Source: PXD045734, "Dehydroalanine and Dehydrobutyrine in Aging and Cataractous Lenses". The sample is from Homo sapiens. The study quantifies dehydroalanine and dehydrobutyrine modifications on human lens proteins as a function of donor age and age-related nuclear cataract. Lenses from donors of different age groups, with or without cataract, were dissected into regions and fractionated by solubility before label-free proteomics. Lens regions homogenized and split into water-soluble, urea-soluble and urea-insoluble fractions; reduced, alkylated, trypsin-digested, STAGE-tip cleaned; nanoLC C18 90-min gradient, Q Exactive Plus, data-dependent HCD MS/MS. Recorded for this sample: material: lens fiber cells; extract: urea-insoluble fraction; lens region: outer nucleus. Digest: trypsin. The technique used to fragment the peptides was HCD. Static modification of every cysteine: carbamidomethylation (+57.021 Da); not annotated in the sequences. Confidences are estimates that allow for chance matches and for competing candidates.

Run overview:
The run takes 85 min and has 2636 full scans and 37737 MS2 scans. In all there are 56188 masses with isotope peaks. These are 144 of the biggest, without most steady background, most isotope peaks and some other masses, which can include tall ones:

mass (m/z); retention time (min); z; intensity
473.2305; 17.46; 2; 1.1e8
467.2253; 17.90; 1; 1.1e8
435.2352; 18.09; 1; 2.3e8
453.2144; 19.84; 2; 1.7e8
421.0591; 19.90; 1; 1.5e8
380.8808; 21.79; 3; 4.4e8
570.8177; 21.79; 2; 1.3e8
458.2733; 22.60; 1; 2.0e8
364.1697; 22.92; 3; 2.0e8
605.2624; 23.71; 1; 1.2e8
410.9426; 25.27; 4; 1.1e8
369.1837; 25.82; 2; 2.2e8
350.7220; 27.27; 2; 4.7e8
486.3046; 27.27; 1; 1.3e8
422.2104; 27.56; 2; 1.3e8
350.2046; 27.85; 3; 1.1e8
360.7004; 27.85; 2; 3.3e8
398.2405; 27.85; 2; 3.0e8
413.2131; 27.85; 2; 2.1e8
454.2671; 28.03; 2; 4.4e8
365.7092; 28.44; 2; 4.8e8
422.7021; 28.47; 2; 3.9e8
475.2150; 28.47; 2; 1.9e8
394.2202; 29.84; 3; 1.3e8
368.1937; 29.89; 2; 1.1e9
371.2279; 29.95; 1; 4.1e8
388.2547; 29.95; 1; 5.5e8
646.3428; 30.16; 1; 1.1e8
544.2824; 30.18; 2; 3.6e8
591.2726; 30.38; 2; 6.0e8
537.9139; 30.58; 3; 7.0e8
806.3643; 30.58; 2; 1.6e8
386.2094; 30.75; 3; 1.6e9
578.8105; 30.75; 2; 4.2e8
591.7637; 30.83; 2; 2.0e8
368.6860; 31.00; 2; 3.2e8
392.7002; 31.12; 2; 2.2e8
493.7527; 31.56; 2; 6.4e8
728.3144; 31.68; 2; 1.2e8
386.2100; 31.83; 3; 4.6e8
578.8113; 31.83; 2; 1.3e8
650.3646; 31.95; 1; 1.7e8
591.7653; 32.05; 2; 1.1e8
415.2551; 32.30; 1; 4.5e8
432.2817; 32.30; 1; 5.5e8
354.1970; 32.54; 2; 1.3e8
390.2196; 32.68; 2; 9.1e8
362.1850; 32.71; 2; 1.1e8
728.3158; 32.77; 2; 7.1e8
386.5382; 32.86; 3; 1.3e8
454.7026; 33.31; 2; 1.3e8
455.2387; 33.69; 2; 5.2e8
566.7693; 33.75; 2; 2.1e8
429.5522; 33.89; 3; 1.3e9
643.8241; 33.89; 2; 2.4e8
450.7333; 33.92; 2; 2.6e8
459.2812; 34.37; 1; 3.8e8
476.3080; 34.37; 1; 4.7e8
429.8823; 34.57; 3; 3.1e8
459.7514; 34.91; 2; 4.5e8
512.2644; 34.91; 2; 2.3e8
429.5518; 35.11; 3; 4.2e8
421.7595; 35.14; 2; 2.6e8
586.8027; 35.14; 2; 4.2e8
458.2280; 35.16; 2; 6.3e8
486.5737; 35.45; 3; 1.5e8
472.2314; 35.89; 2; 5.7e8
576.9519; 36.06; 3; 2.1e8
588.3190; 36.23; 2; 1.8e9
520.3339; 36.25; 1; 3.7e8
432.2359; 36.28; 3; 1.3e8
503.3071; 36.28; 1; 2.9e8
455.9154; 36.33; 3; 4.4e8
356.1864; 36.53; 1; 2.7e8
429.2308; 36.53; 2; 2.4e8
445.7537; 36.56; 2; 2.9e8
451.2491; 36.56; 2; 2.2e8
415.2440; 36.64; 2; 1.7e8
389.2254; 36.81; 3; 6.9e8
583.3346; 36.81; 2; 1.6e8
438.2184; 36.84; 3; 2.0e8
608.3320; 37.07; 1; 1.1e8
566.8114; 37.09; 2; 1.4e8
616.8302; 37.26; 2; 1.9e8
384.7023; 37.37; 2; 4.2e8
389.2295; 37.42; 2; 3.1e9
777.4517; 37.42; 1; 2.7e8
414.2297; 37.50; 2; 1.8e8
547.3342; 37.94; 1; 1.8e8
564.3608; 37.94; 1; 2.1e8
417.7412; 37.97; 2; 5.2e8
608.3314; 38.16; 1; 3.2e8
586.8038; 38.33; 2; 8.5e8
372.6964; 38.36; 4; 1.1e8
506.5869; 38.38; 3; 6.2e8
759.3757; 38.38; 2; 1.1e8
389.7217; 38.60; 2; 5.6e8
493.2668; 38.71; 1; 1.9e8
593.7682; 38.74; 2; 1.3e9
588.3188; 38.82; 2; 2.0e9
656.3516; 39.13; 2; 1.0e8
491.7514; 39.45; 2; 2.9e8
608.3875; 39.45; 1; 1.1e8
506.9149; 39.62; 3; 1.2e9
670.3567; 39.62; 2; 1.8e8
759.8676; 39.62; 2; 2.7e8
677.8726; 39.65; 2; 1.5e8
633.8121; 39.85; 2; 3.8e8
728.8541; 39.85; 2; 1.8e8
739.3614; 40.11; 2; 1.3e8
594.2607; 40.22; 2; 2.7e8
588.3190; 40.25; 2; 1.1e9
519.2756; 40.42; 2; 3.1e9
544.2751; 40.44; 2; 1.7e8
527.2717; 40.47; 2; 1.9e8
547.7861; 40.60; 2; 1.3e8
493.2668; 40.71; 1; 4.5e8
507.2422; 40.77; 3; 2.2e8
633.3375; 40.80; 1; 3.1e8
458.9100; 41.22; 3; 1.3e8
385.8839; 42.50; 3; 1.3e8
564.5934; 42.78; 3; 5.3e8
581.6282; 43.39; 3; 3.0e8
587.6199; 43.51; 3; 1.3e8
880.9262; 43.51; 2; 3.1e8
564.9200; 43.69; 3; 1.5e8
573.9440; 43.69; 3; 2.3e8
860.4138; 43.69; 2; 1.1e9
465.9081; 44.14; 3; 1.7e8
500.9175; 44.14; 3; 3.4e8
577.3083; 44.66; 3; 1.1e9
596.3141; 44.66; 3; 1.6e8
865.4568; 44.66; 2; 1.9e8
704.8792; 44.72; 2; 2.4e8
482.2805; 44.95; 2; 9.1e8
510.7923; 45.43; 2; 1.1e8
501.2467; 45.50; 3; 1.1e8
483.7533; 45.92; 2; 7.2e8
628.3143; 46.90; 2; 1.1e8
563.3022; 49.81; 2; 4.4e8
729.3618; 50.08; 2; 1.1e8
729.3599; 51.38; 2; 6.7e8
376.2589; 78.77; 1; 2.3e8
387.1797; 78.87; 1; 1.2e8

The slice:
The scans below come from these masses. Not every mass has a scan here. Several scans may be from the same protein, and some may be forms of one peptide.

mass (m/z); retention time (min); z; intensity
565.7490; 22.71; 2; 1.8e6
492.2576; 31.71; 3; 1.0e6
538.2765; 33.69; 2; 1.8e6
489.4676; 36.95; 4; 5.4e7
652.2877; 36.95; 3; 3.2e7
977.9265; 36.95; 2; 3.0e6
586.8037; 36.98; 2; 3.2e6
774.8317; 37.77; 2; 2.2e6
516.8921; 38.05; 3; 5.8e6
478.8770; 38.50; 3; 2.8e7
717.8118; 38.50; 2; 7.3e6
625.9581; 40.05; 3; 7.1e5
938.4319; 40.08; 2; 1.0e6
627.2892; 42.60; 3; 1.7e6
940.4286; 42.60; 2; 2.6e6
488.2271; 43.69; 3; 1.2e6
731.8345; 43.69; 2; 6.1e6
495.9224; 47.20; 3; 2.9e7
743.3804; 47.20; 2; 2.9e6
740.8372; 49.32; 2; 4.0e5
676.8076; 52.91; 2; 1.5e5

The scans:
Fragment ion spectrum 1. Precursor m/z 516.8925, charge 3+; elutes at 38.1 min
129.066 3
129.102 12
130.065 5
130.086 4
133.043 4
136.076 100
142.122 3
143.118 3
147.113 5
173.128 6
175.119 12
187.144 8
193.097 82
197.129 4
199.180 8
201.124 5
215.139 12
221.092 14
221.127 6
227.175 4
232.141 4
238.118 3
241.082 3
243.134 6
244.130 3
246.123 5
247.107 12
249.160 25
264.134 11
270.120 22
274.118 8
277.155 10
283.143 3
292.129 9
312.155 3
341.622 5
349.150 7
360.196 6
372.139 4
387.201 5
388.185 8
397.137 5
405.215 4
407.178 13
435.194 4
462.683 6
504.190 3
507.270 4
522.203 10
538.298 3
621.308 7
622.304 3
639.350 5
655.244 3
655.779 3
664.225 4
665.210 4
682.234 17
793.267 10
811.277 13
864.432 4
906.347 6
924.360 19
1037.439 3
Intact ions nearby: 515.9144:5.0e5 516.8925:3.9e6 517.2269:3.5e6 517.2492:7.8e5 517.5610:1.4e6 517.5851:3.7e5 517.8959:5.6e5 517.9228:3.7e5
Best candidate: GYQYILECDHHGG
Estimated confidence: confident, 99%
Ions assigned: 133.043 Imm-C(cam), 136.076 Imm-Y, 193.097 a2, 199.180 internal IL-CO, 215.139 internal LE-CO, 221.092 b2, 227.175 internal IL, 243.134 internal LE, 249.160 internal YI-CO, 264.134 internal YQ-CO, 270.120 y3, 277.155 internal YI, 292.129 internal YQ, 341.622 y6^2+, 349.150 b3, 397.137 y7-H2O^2+, 405.215 internal QYI, 407.178 y4, 462.683 y8^2+, 504.190 y5-H2O, 522.203 y5, 655.779 y11-H2O^2+, 664.225 y6-H2O, 682.234 y6, 793.267 y7-H2O, 811.277 y7, 906.347 y8-H2O, 924.360 y8, 1037.439 y9

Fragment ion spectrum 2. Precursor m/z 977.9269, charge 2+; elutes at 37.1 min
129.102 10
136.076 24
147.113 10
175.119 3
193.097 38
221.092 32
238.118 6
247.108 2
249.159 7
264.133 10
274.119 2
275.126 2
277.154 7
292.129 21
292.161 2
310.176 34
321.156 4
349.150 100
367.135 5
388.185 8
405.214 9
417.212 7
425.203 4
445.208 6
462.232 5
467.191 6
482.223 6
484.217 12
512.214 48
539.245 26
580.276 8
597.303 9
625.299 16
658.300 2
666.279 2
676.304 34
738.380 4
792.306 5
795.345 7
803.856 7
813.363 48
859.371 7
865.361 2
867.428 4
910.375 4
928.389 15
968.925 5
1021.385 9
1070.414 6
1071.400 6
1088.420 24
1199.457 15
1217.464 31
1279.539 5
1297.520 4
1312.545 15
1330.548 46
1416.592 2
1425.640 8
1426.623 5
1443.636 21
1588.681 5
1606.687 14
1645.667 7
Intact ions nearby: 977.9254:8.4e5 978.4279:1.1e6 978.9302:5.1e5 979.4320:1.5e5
Against scan 1, the neutral mass is about 406.18 Da heavier. The peaks in common include that scan's b2 and b3. Moved by the same mass: scan 1's y3 to 676.304 (y6 here), y4 to 813.363 (y7 here), y5 to 928.389 (y8 here), y6 to 1088.420 (y9 here), y7 to 1217.464 (y10 here).
Best candidate: GYQYILECDHHGGDYK
Estimated confidence: confident, 99%
Ions assigned: 129.102 y1-H2O, 136.076 Imm-Y, 147.113 y1, 193.097 a2, 221.092 b2, 249.159 internal YI-CO, 264.133 internal YQ-CO, 275.126 internal HH, 277.154 internal YI, 292.129 internal YQ, 310.176 y2, 321.156 a3, 349.150 b3, 367.135 internal HGGD, 405.214 internal QYI, 425.203 y3, 482.223 y4, 484.217 a4, 512.214 b4, 539.245 y5, 597.303 a5, 625.299 b5, 658.300 y6-H2O, 676.304 y6, 738.380 b6, 795.345 y7-H2O, 803.856 y13^2+, 813.363 y7, 859.371 y14-NH3^2+, 867.428 b7, 910.375 y8-H2O, 928.389 y8, 968.925 precursor-H2O^2+, 1070.414 y9-H2O, 1071.400 y9-NH3, 1088.420 y9, 1199.457 y10-H2O, 1217.464 y10, 1279.539 b10, 1312.545 y11-H2O, 1330.548 y11, 1416.592 b11, 1443.636 y12, 1588.681 y13-H2O, 1606.687 y13, 1645.667 b14

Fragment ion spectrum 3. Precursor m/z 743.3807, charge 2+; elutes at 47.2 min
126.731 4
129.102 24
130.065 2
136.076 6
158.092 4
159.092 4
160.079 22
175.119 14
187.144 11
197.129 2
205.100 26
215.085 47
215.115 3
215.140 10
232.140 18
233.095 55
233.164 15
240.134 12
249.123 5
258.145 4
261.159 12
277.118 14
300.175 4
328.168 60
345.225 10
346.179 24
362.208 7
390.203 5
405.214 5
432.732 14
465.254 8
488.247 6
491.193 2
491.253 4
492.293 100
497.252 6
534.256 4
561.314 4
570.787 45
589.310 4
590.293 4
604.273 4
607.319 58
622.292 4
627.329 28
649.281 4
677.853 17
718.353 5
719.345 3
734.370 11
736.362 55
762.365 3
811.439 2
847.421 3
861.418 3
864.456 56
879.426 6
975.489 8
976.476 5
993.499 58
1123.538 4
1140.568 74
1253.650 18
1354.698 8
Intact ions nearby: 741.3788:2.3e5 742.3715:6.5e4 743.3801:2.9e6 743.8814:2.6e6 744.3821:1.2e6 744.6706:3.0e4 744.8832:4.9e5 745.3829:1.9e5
Best candidate: MTIFEKEN(deam)FIGR
Estimated confidence: confident, 99%
Ions assigned: 158.092 y1-NH3, 175.119 y1, 187.144 internal TI-CO, 197.129 internal TI-H2O, 205.100 a2, 215.085 b2-H2O, 215.115 y2-NH3, 215.140 internal TI, 232.140 y2, 233.095 b2, 233.164 internal IF-CO, 240.134 internal EK-H2O, 249.123 internal FE-CO, 258.145 internal EK, 261.159 internal IF, 277.118 internal FE, 328.168 b3-H2O, 345.225 y3, 346.179 b3, 362.208 internal TIF, 390.203 internal IFE, 405.214 internal FEK, 432.732 y7^2+, 488.247 y8-H2O^2+, 491.253 internal TIFE, 492.293 y4, 497.252 y8^2+, 534.256 internal FEKE, 570.787 y9^2+, 590.293 y5-NH3, 607.319 y5, 622.292 b5, 627.329 y10^2+, 677.853 y11^2+, 718.353 y6-H2O, 734.370 precursor-H2O^2+, 736.362 y6, 861.418 b7-H2O, 864.456 y7, 879.426 b7, 975.489 y8-H2O, 976.476 y8-NH3, 993.499 y8, 1123.538 y9-NH3, 1140.568 y9, 1253.650 y10, 1354.698 y11

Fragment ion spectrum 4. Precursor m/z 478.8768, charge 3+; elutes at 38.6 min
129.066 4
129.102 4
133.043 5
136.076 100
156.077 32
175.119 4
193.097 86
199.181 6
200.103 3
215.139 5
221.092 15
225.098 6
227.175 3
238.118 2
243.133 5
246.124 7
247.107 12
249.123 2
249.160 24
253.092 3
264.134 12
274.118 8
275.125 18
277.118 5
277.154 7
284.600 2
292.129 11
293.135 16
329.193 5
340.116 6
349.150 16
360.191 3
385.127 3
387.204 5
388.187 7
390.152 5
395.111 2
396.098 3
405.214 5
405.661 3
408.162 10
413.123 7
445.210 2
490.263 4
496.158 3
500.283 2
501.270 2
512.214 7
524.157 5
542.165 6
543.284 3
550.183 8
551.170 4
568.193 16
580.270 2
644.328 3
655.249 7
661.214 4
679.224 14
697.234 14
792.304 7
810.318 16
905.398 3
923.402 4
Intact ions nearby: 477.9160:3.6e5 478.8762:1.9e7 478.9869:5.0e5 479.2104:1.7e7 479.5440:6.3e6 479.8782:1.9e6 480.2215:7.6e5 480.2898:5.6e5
Compared with scan 1, the neutral mass is about 114.05 Da lighter. The peaks in common include that scan's b2 and b3. Shifted by that mass, divided by the ion's charge: scan 1's y3 to 156.077 (y1 here), y4 to 293.135 (y2 here), y5 to 408.162 (y3 here), y6 to 568.193 (y4 here), y6^2+ to 284.600 (y4^2+ here).
Best candidate: GYQYILECDHH
Estimated confidence: confident, 99%
Ions assigned: 133.043 Imm-C(cam), 136.076 Imm-Y, 156.077 y1, 193.097 a2, 199.181 internal IL-CO, 215.139 internal LE-CO, 221.092 b2, 225.098 internal DH-CO, 227.175 internal IL, 243.133 internal LE, 249.160 internal YI-CO, 253.092 internal DH, 264.134 internal YQ-CO, 275.125 y2-H2O, 277.154 internal YI, 284.600 y4^2+, 292.129 internal YQ, 293.135 y2, 340.116 y5-H2O^2+, 349.150 b3, 390.152 y3-H2O, 405.214 internal QYI, 405.661 y6^2+, 408.162 y3, 413.123 internal CDH, 512.214 b4, 542.165 internal ECDH, 550.183 y4-H2O, 568.193 y4, 679.224 y5-H2O, 697.234 y5, 792.304 y6-H2O, 810.318 y6, 905.398 y7-H2O, 923.402 y7

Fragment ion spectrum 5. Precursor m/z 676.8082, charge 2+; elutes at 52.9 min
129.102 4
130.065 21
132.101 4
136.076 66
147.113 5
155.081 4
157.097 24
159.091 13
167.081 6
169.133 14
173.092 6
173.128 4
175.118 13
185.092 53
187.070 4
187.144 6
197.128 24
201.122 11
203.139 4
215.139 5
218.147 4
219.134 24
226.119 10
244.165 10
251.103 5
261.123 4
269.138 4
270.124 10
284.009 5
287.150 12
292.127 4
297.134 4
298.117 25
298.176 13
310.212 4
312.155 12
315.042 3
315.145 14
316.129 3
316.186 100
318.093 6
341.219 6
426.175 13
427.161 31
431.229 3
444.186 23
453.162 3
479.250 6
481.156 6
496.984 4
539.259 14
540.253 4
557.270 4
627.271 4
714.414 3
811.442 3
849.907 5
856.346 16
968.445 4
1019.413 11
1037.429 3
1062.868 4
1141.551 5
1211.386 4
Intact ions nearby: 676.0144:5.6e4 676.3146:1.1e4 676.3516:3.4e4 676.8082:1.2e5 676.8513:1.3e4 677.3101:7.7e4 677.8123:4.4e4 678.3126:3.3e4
Best candidate: QWEISDDYPSL
Estimated confidence: confident, 99%
Ions assigned: 132.101 y1, 136.076 Imm-Y, 157.097 internal PS-CO, 159.091 Imm-W, 167.081 internal PS-H2O, 185.092 internal PS, 201.122 y2-H2O, 219.134 y2, 261.123 internal YP, 287.150 a2, 297.134 b2-H2O, 298.117 b2-NH3, 298.176 y3-H2O, 315.145 b2, 316.129 internal WE, 316.186 y3, 318.093 internal SDD, 426.175 b3-H2O, 427.161 b3-NH3, 444.186 b3, 479.250 y4, 481.156 internal SDDY, 539.259 b4-H2O, 557.270 b4, 627.271 b5-NH3, 856.346 b7-H2O, 1019.413 b8-H2O, 1037.429 b8

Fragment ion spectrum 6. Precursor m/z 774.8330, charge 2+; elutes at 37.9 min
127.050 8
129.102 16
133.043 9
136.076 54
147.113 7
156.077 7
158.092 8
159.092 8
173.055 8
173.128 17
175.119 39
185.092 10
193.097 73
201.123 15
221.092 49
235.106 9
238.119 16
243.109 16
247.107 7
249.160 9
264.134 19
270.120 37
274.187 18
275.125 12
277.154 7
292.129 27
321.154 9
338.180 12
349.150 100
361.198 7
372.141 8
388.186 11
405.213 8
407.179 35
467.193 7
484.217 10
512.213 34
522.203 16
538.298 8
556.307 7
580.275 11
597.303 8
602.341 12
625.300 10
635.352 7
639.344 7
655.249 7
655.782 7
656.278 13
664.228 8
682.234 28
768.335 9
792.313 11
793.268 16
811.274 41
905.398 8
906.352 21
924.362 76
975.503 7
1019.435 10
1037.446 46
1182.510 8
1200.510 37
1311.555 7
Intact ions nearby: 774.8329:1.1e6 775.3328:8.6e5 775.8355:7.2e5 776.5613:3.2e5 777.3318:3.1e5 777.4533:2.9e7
The same neutral mass as scan 1, at another charge and at about the same time. Shared peaks include scan 1's b3, y3, y4, y5, y6, y7, y8 and y9.
Best candidate: GYQYILECDHHGG
Estimated confidence: confident, 99%
Ions assigned: 133.043 Imm-C(cam), 136.076 Imm-Y, 193.097 a2, 221.092 b2, 249.160 internal YI-CO, 264.134 internal YQ-CO, 270.120 y3, 275.125 internal HH, 277.154 internal YI, 292.129 internal YQ, 321.154 a3, 349.150 b3, 405.213 internal QYI, 407.179 y4, 484.217 a4, 512.213 b4, 522.203 y5, 597.303 a5, 625.300 b5, 655.782 y11-H2O^2+, 656.278 y11-NH3^2+, 664.228 y6-H2O, 682.234 y6, 793.268 y7-H2O, 811.274 y7, 906.352 y8-H2O, 924.362 y8, 1019.435 y9-H2O, 1037.446 y9, 1200.510 y10

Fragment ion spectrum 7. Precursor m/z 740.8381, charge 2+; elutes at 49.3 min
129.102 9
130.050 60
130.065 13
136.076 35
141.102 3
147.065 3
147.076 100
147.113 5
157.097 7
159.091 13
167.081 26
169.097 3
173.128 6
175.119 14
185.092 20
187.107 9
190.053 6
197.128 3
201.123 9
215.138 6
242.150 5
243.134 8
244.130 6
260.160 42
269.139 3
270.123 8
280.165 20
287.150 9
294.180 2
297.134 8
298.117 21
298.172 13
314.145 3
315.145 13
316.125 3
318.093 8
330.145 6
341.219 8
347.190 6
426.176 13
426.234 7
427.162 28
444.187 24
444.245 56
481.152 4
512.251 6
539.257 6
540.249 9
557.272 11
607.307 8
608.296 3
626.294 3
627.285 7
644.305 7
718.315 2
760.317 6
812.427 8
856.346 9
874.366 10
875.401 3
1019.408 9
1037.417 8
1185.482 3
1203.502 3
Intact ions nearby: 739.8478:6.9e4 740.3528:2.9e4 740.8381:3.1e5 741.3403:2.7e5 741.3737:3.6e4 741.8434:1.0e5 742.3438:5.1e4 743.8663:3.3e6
Relative to scan 5, the neutral mass is about 128.06 Da heavier. The peaks in common include that scan's b2, b3, b4 and b8. Moved by the same mass: that scan's y1 to 260.160 (y2 here), y2 to 347.190 (y3 here), y3 to 444.245 (y4 here), y4 to 607.307 (y5 here).
Best candidate: QWEISDDYPSLQ
Estimated confidence: confident, 99%
Ions assigned: 130.050 y1-NH3, 136.076 Imm-Y, 147.076 y1, 157.097 internal PS-CO, 159.091 Imm-W, 167.081 internal PS-H2O, 173.128 internal IS-CO, 185.092 internal PS, 201.123 internal IS, 242.150 y2-H2O, 243.134 y2-NH3, 260.160 y2, 287.150 a2, 297.134 b2-H2O, 298.117 b2-NH3, 315.145 b2, 318.093 internal SDD, 347.190 y3, 426.176 b3-H2O, 426.234 y4-H2O, 427.162 b3-NH3, 444.187 b3, 444.245 y4, 539.257 b4-H2O, 540.249 b4-NH3, 557.272 b4, 607.307 y5, 626.294 b5-H2O, 644.305 b5, 856.346 b7-H2O, 1019.408 b8-H2O, 1037.417 b8, 1203.502 b10-H2O

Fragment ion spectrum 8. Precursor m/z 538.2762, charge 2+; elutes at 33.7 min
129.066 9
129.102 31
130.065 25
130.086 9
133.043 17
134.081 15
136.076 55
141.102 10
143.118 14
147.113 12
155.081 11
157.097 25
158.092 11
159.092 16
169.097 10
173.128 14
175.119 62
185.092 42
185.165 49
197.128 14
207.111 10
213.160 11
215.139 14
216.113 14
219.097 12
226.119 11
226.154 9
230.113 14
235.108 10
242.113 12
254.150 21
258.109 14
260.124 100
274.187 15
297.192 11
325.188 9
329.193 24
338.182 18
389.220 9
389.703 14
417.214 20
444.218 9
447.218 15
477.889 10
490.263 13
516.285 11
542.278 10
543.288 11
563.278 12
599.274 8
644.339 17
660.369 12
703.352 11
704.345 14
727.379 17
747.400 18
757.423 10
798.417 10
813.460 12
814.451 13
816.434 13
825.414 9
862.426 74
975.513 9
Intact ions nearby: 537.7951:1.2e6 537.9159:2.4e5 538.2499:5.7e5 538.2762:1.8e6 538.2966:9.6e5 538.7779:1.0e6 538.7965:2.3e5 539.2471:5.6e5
Best candidate: APGVYVGTAPSG
Estimated confidence: leaning, 75%
Ions assigned: 136.076 Imm-Y, 141.102 a2, 169.097 b2, 226.119 b3, 230.113 internal GTA, 242.113 y3-H2O, 254.150 internal PGV, 260.124 y3, 297.192 a4, 325.188 b4, 417.214 internal PGVY, 516.285 internal PGVYV, 644.339 b7, 727.379 b8-H2O, 798.417 b9-H2O, 816.434 b9

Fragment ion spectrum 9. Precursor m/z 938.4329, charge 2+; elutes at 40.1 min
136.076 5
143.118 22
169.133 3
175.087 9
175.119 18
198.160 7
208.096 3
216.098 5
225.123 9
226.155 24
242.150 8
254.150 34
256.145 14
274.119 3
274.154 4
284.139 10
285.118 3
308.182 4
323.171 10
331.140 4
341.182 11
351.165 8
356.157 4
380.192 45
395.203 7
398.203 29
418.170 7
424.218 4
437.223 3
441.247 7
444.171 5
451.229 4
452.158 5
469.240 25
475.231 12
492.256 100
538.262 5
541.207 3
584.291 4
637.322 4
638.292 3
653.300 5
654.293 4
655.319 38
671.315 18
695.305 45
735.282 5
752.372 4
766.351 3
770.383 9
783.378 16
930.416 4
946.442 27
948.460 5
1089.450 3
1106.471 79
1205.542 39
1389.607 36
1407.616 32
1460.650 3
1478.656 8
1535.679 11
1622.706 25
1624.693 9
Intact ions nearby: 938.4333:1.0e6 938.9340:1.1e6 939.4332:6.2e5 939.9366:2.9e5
Best candidate: IQS(fo)GAWVCYQYPGYR
Estimated confidence: fairly confident, 85%
Ions assigned: 136.076 Imm-Y, 175.119 y1, 225.123 b2-NH3, 242.150 b2, 395.203 y3, 452.158 internal CYQ, 475.231 y4-NH3, 492.256 y4, 638.292 y5-NH3, 653.300 b6-H2O, 654.293 b6-NH3, 655.319 y5, 671.315 b6, 752.372 b7-H2O, 766.351 y6-NH3, 770.383 b7, 783.378 y6, 930.416 b8, 946.442 y7, 1089.450 y8-NH3, 1106.471 y8, 1205.542 y9

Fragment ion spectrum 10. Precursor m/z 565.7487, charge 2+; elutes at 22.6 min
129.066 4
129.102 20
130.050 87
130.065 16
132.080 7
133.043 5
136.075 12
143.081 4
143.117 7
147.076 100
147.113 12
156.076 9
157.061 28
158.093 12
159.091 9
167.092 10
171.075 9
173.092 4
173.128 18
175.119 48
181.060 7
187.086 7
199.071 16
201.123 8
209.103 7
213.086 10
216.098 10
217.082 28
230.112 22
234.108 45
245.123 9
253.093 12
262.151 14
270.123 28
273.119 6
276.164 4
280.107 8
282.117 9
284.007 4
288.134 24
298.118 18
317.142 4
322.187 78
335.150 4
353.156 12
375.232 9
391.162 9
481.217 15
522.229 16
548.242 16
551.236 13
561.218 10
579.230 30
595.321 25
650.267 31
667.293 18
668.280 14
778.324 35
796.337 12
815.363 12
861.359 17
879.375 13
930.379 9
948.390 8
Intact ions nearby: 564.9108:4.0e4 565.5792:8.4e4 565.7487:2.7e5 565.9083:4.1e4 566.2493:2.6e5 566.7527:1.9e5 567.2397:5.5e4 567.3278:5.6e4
Best candidate: EWGSHAQTSQ
Estimated confidence: confident, 99%
Ions assigned: 129.066 y1-H2O, 130.050 y1-NH3, 147.076 y1, 159.091 Imm-W, 209.103 internal HA, 216.098 y2-H2O, 217.082 y2-NH3, 230.112 internal QT, 234.108 y2, 282.117 internal GSH, 288.134 a2, 298.118 b2-H2O, 317.142 y3-H2O, 353.156 internal GSHA, 579.230 b5-H2O, 650.267 b6-H2O, 668.280 b6, 778.324 b7-H2O, 796.337 b7, 815.363 y8, 879.375 b8-H2O

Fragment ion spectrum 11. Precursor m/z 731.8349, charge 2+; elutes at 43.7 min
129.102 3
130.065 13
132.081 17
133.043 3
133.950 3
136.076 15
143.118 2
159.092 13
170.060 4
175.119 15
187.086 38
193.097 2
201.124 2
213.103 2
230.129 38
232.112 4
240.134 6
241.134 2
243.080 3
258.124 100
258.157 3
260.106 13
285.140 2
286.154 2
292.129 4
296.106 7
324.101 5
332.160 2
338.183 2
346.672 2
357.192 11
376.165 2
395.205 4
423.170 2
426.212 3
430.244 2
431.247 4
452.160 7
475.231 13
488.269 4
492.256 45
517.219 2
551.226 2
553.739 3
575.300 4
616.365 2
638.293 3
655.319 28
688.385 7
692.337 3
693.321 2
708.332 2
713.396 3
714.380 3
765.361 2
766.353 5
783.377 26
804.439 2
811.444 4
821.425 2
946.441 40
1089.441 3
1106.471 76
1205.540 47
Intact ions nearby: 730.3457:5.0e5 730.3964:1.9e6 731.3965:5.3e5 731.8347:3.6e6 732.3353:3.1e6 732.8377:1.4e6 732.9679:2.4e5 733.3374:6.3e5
Relative to scan 9, the neutral mass is about 413.20 Da lighter. Shared peaks include that scan's y1, y3, y4, y5, y6, y7, y8 and y9. Shifted by that mass: that scan's b6 to 258.124 (b2 here), b7 to 357.192 (b3 here), b8 to 517.219 (b4 here).
Best candidate: AWVCYQYPGYR
Estimated confidence: confident, 99%
Ions assigned: 133.043 Imm-C(cam), 136.076 Imm-Y, 159.092 Imm-W, 175.119 y1, 230.129 a2, 232.112 internal VC-CO, 258.124 b2, 260.106 internal VC, 286.154 internal WV, 292.129 internal YQ, 296.106 internal CY-CO, 324.101 internal CY, 338.183 y2, 357.192 b3, 395.205 y3, 423.170 internal VCY, 452.160 internal CYQ, 475.231 y4-NH3, 492.256 y4, 517.219 b4, 551.226 internal VCYQ, 553.739 y8^2+, 638.293 y5-NH3, 655.319 y5, 766.353 y6-NH3, 783.377 y6, 946.441 y7, 1089.441 y8-NH3, 1106.471 y8, 1205.540 y9

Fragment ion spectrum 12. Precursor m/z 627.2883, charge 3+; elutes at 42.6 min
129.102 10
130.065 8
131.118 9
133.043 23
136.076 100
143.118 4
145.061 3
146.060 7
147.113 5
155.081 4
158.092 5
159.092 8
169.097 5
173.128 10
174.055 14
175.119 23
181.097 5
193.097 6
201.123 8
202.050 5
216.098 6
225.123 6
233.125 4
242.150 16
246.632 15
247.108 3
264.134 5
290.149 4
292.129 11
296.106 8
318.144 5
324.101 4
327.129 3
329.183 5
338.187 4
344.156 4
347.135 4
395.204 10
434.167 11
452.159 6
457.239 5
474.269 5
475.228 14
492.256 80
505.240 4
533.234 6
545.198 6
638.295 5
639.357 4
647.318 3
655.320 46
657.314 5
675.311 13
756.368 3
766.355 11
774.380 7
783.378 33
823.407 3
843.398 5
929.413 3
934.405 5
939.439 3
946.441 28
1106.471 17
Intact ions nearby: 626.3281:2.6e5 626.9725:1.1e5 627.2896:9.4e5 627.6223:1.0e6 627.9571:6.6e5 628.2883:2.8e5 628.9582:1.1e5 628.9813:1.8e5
Relative to scan 9, the neutral mass is about 3.99 Da heavier. Shared peaks include that scan's b2, y1, y3, y4, y5, y6, y7 and y8. Shifted by that mass: that scan's b6 to 675.311, b7 to 774.380, b8 to 934.405.
Best candidate: IQSGAW(diox)VCYQYPGYR
Estimated confidence: fairly confident, 90%
Ions assigned: 133.043 Imm-C(cam), 136.076 Imm-Y, 145.061 internal SG, 155.081 internal PG, 158.092 y1-NH3, 159.092 Imm-W, 175.119 y1, 216.098 internal QS, 225.123 b2-NH3, 242.150 b2, 246.632 y4^2+, 264.134 internal YQ-CO, 290.149 internal W(diox)V-CO, 292.129 internal YQ, 296.106 internal CY-CO, 318.144 internal W(diox)V, 324.101 internal CY, 329.183 b3, 344.156 internal QSGA, 347.135 internal GAW(diox), 395.204 y3, 434.167 internal SGAW(diox), 452.159 internal CYQ, 457.239 b5, 475.228 y4-NH3, 492.256 y4, 638.295 y5-NH3, 647.318 a6, 655.320 y5, 675.311 b6, 756.368 b7-H2O, 766.355 y6-NH3, 774.380 b7, 783.378 y6, 929.413 y7-NH3, 934.405 b8, 946.441 y7, 1106.471 y8

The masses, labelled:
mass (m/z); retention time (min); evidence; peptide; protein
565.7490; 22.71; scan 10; EWGSHAQTSQ; CRYBA1
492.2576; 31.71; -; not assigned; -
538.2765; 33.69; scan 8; APGVYVGTAPSG (uncertain); BFSP2, if the peptide is right
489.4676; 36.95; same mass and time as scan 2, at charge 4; GYQYILECDHHGGDYK; CRYBA1
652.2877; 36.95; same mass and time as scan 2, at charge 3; GYQYILECDHHGGDYK; CRYBA1
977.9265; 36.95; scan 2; GYQYILECDHHGGDYK; CRYBA1
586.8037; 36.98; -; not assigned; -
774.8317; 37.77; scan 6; GYQYILECDHHGG; CRYBA1
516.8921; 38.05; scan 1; GYQYILECDHHGG; CRYBA1
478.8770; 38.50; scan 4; GYQYILECDHH; CRYBA1
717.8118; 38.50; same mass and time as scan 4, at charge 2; GYQYILECDHH; CRYBA1
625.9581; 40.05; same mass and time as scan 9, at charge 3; IQS(fo)GAWVCYQYPGYR; CRYBA1
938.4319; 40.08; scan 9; IQS(fo)GAWVCYQYPGYR; CRYBA1
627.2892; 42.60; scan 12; IQSGAW(diox)VCYQYPGYR; CRYBA1
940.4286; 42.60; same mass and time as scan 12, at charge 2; IQSGAW(diox)VCYQYPGYR; CRYBA1
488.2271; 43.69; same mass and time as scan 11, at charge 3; AWVCYQYPGYR; CRYBA1
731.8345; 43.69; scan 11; AWVCYQYPGYR; CRYBA1
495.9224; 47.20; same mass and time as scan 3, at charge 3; MTIFEKEN(deam)FIGR; CRYBA1
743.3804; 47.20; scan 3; MTIFEKEN(deam)FIGR; CRYBA1
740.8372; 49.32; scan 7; QWEISDDYPSLQ; CRYBA1
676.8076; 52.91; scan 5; QWEISDDYPSL; CRYBA1

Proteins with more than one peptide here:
- Scans 1, 2, 3, 4, 5, 6, 7, 9, 10, 11 and 12: 9 peptides of Beta-crystallin A3 (CRYBA1, P05813). These scans cover residues 126-149, 163-193 and 197-206 of its 215 residues.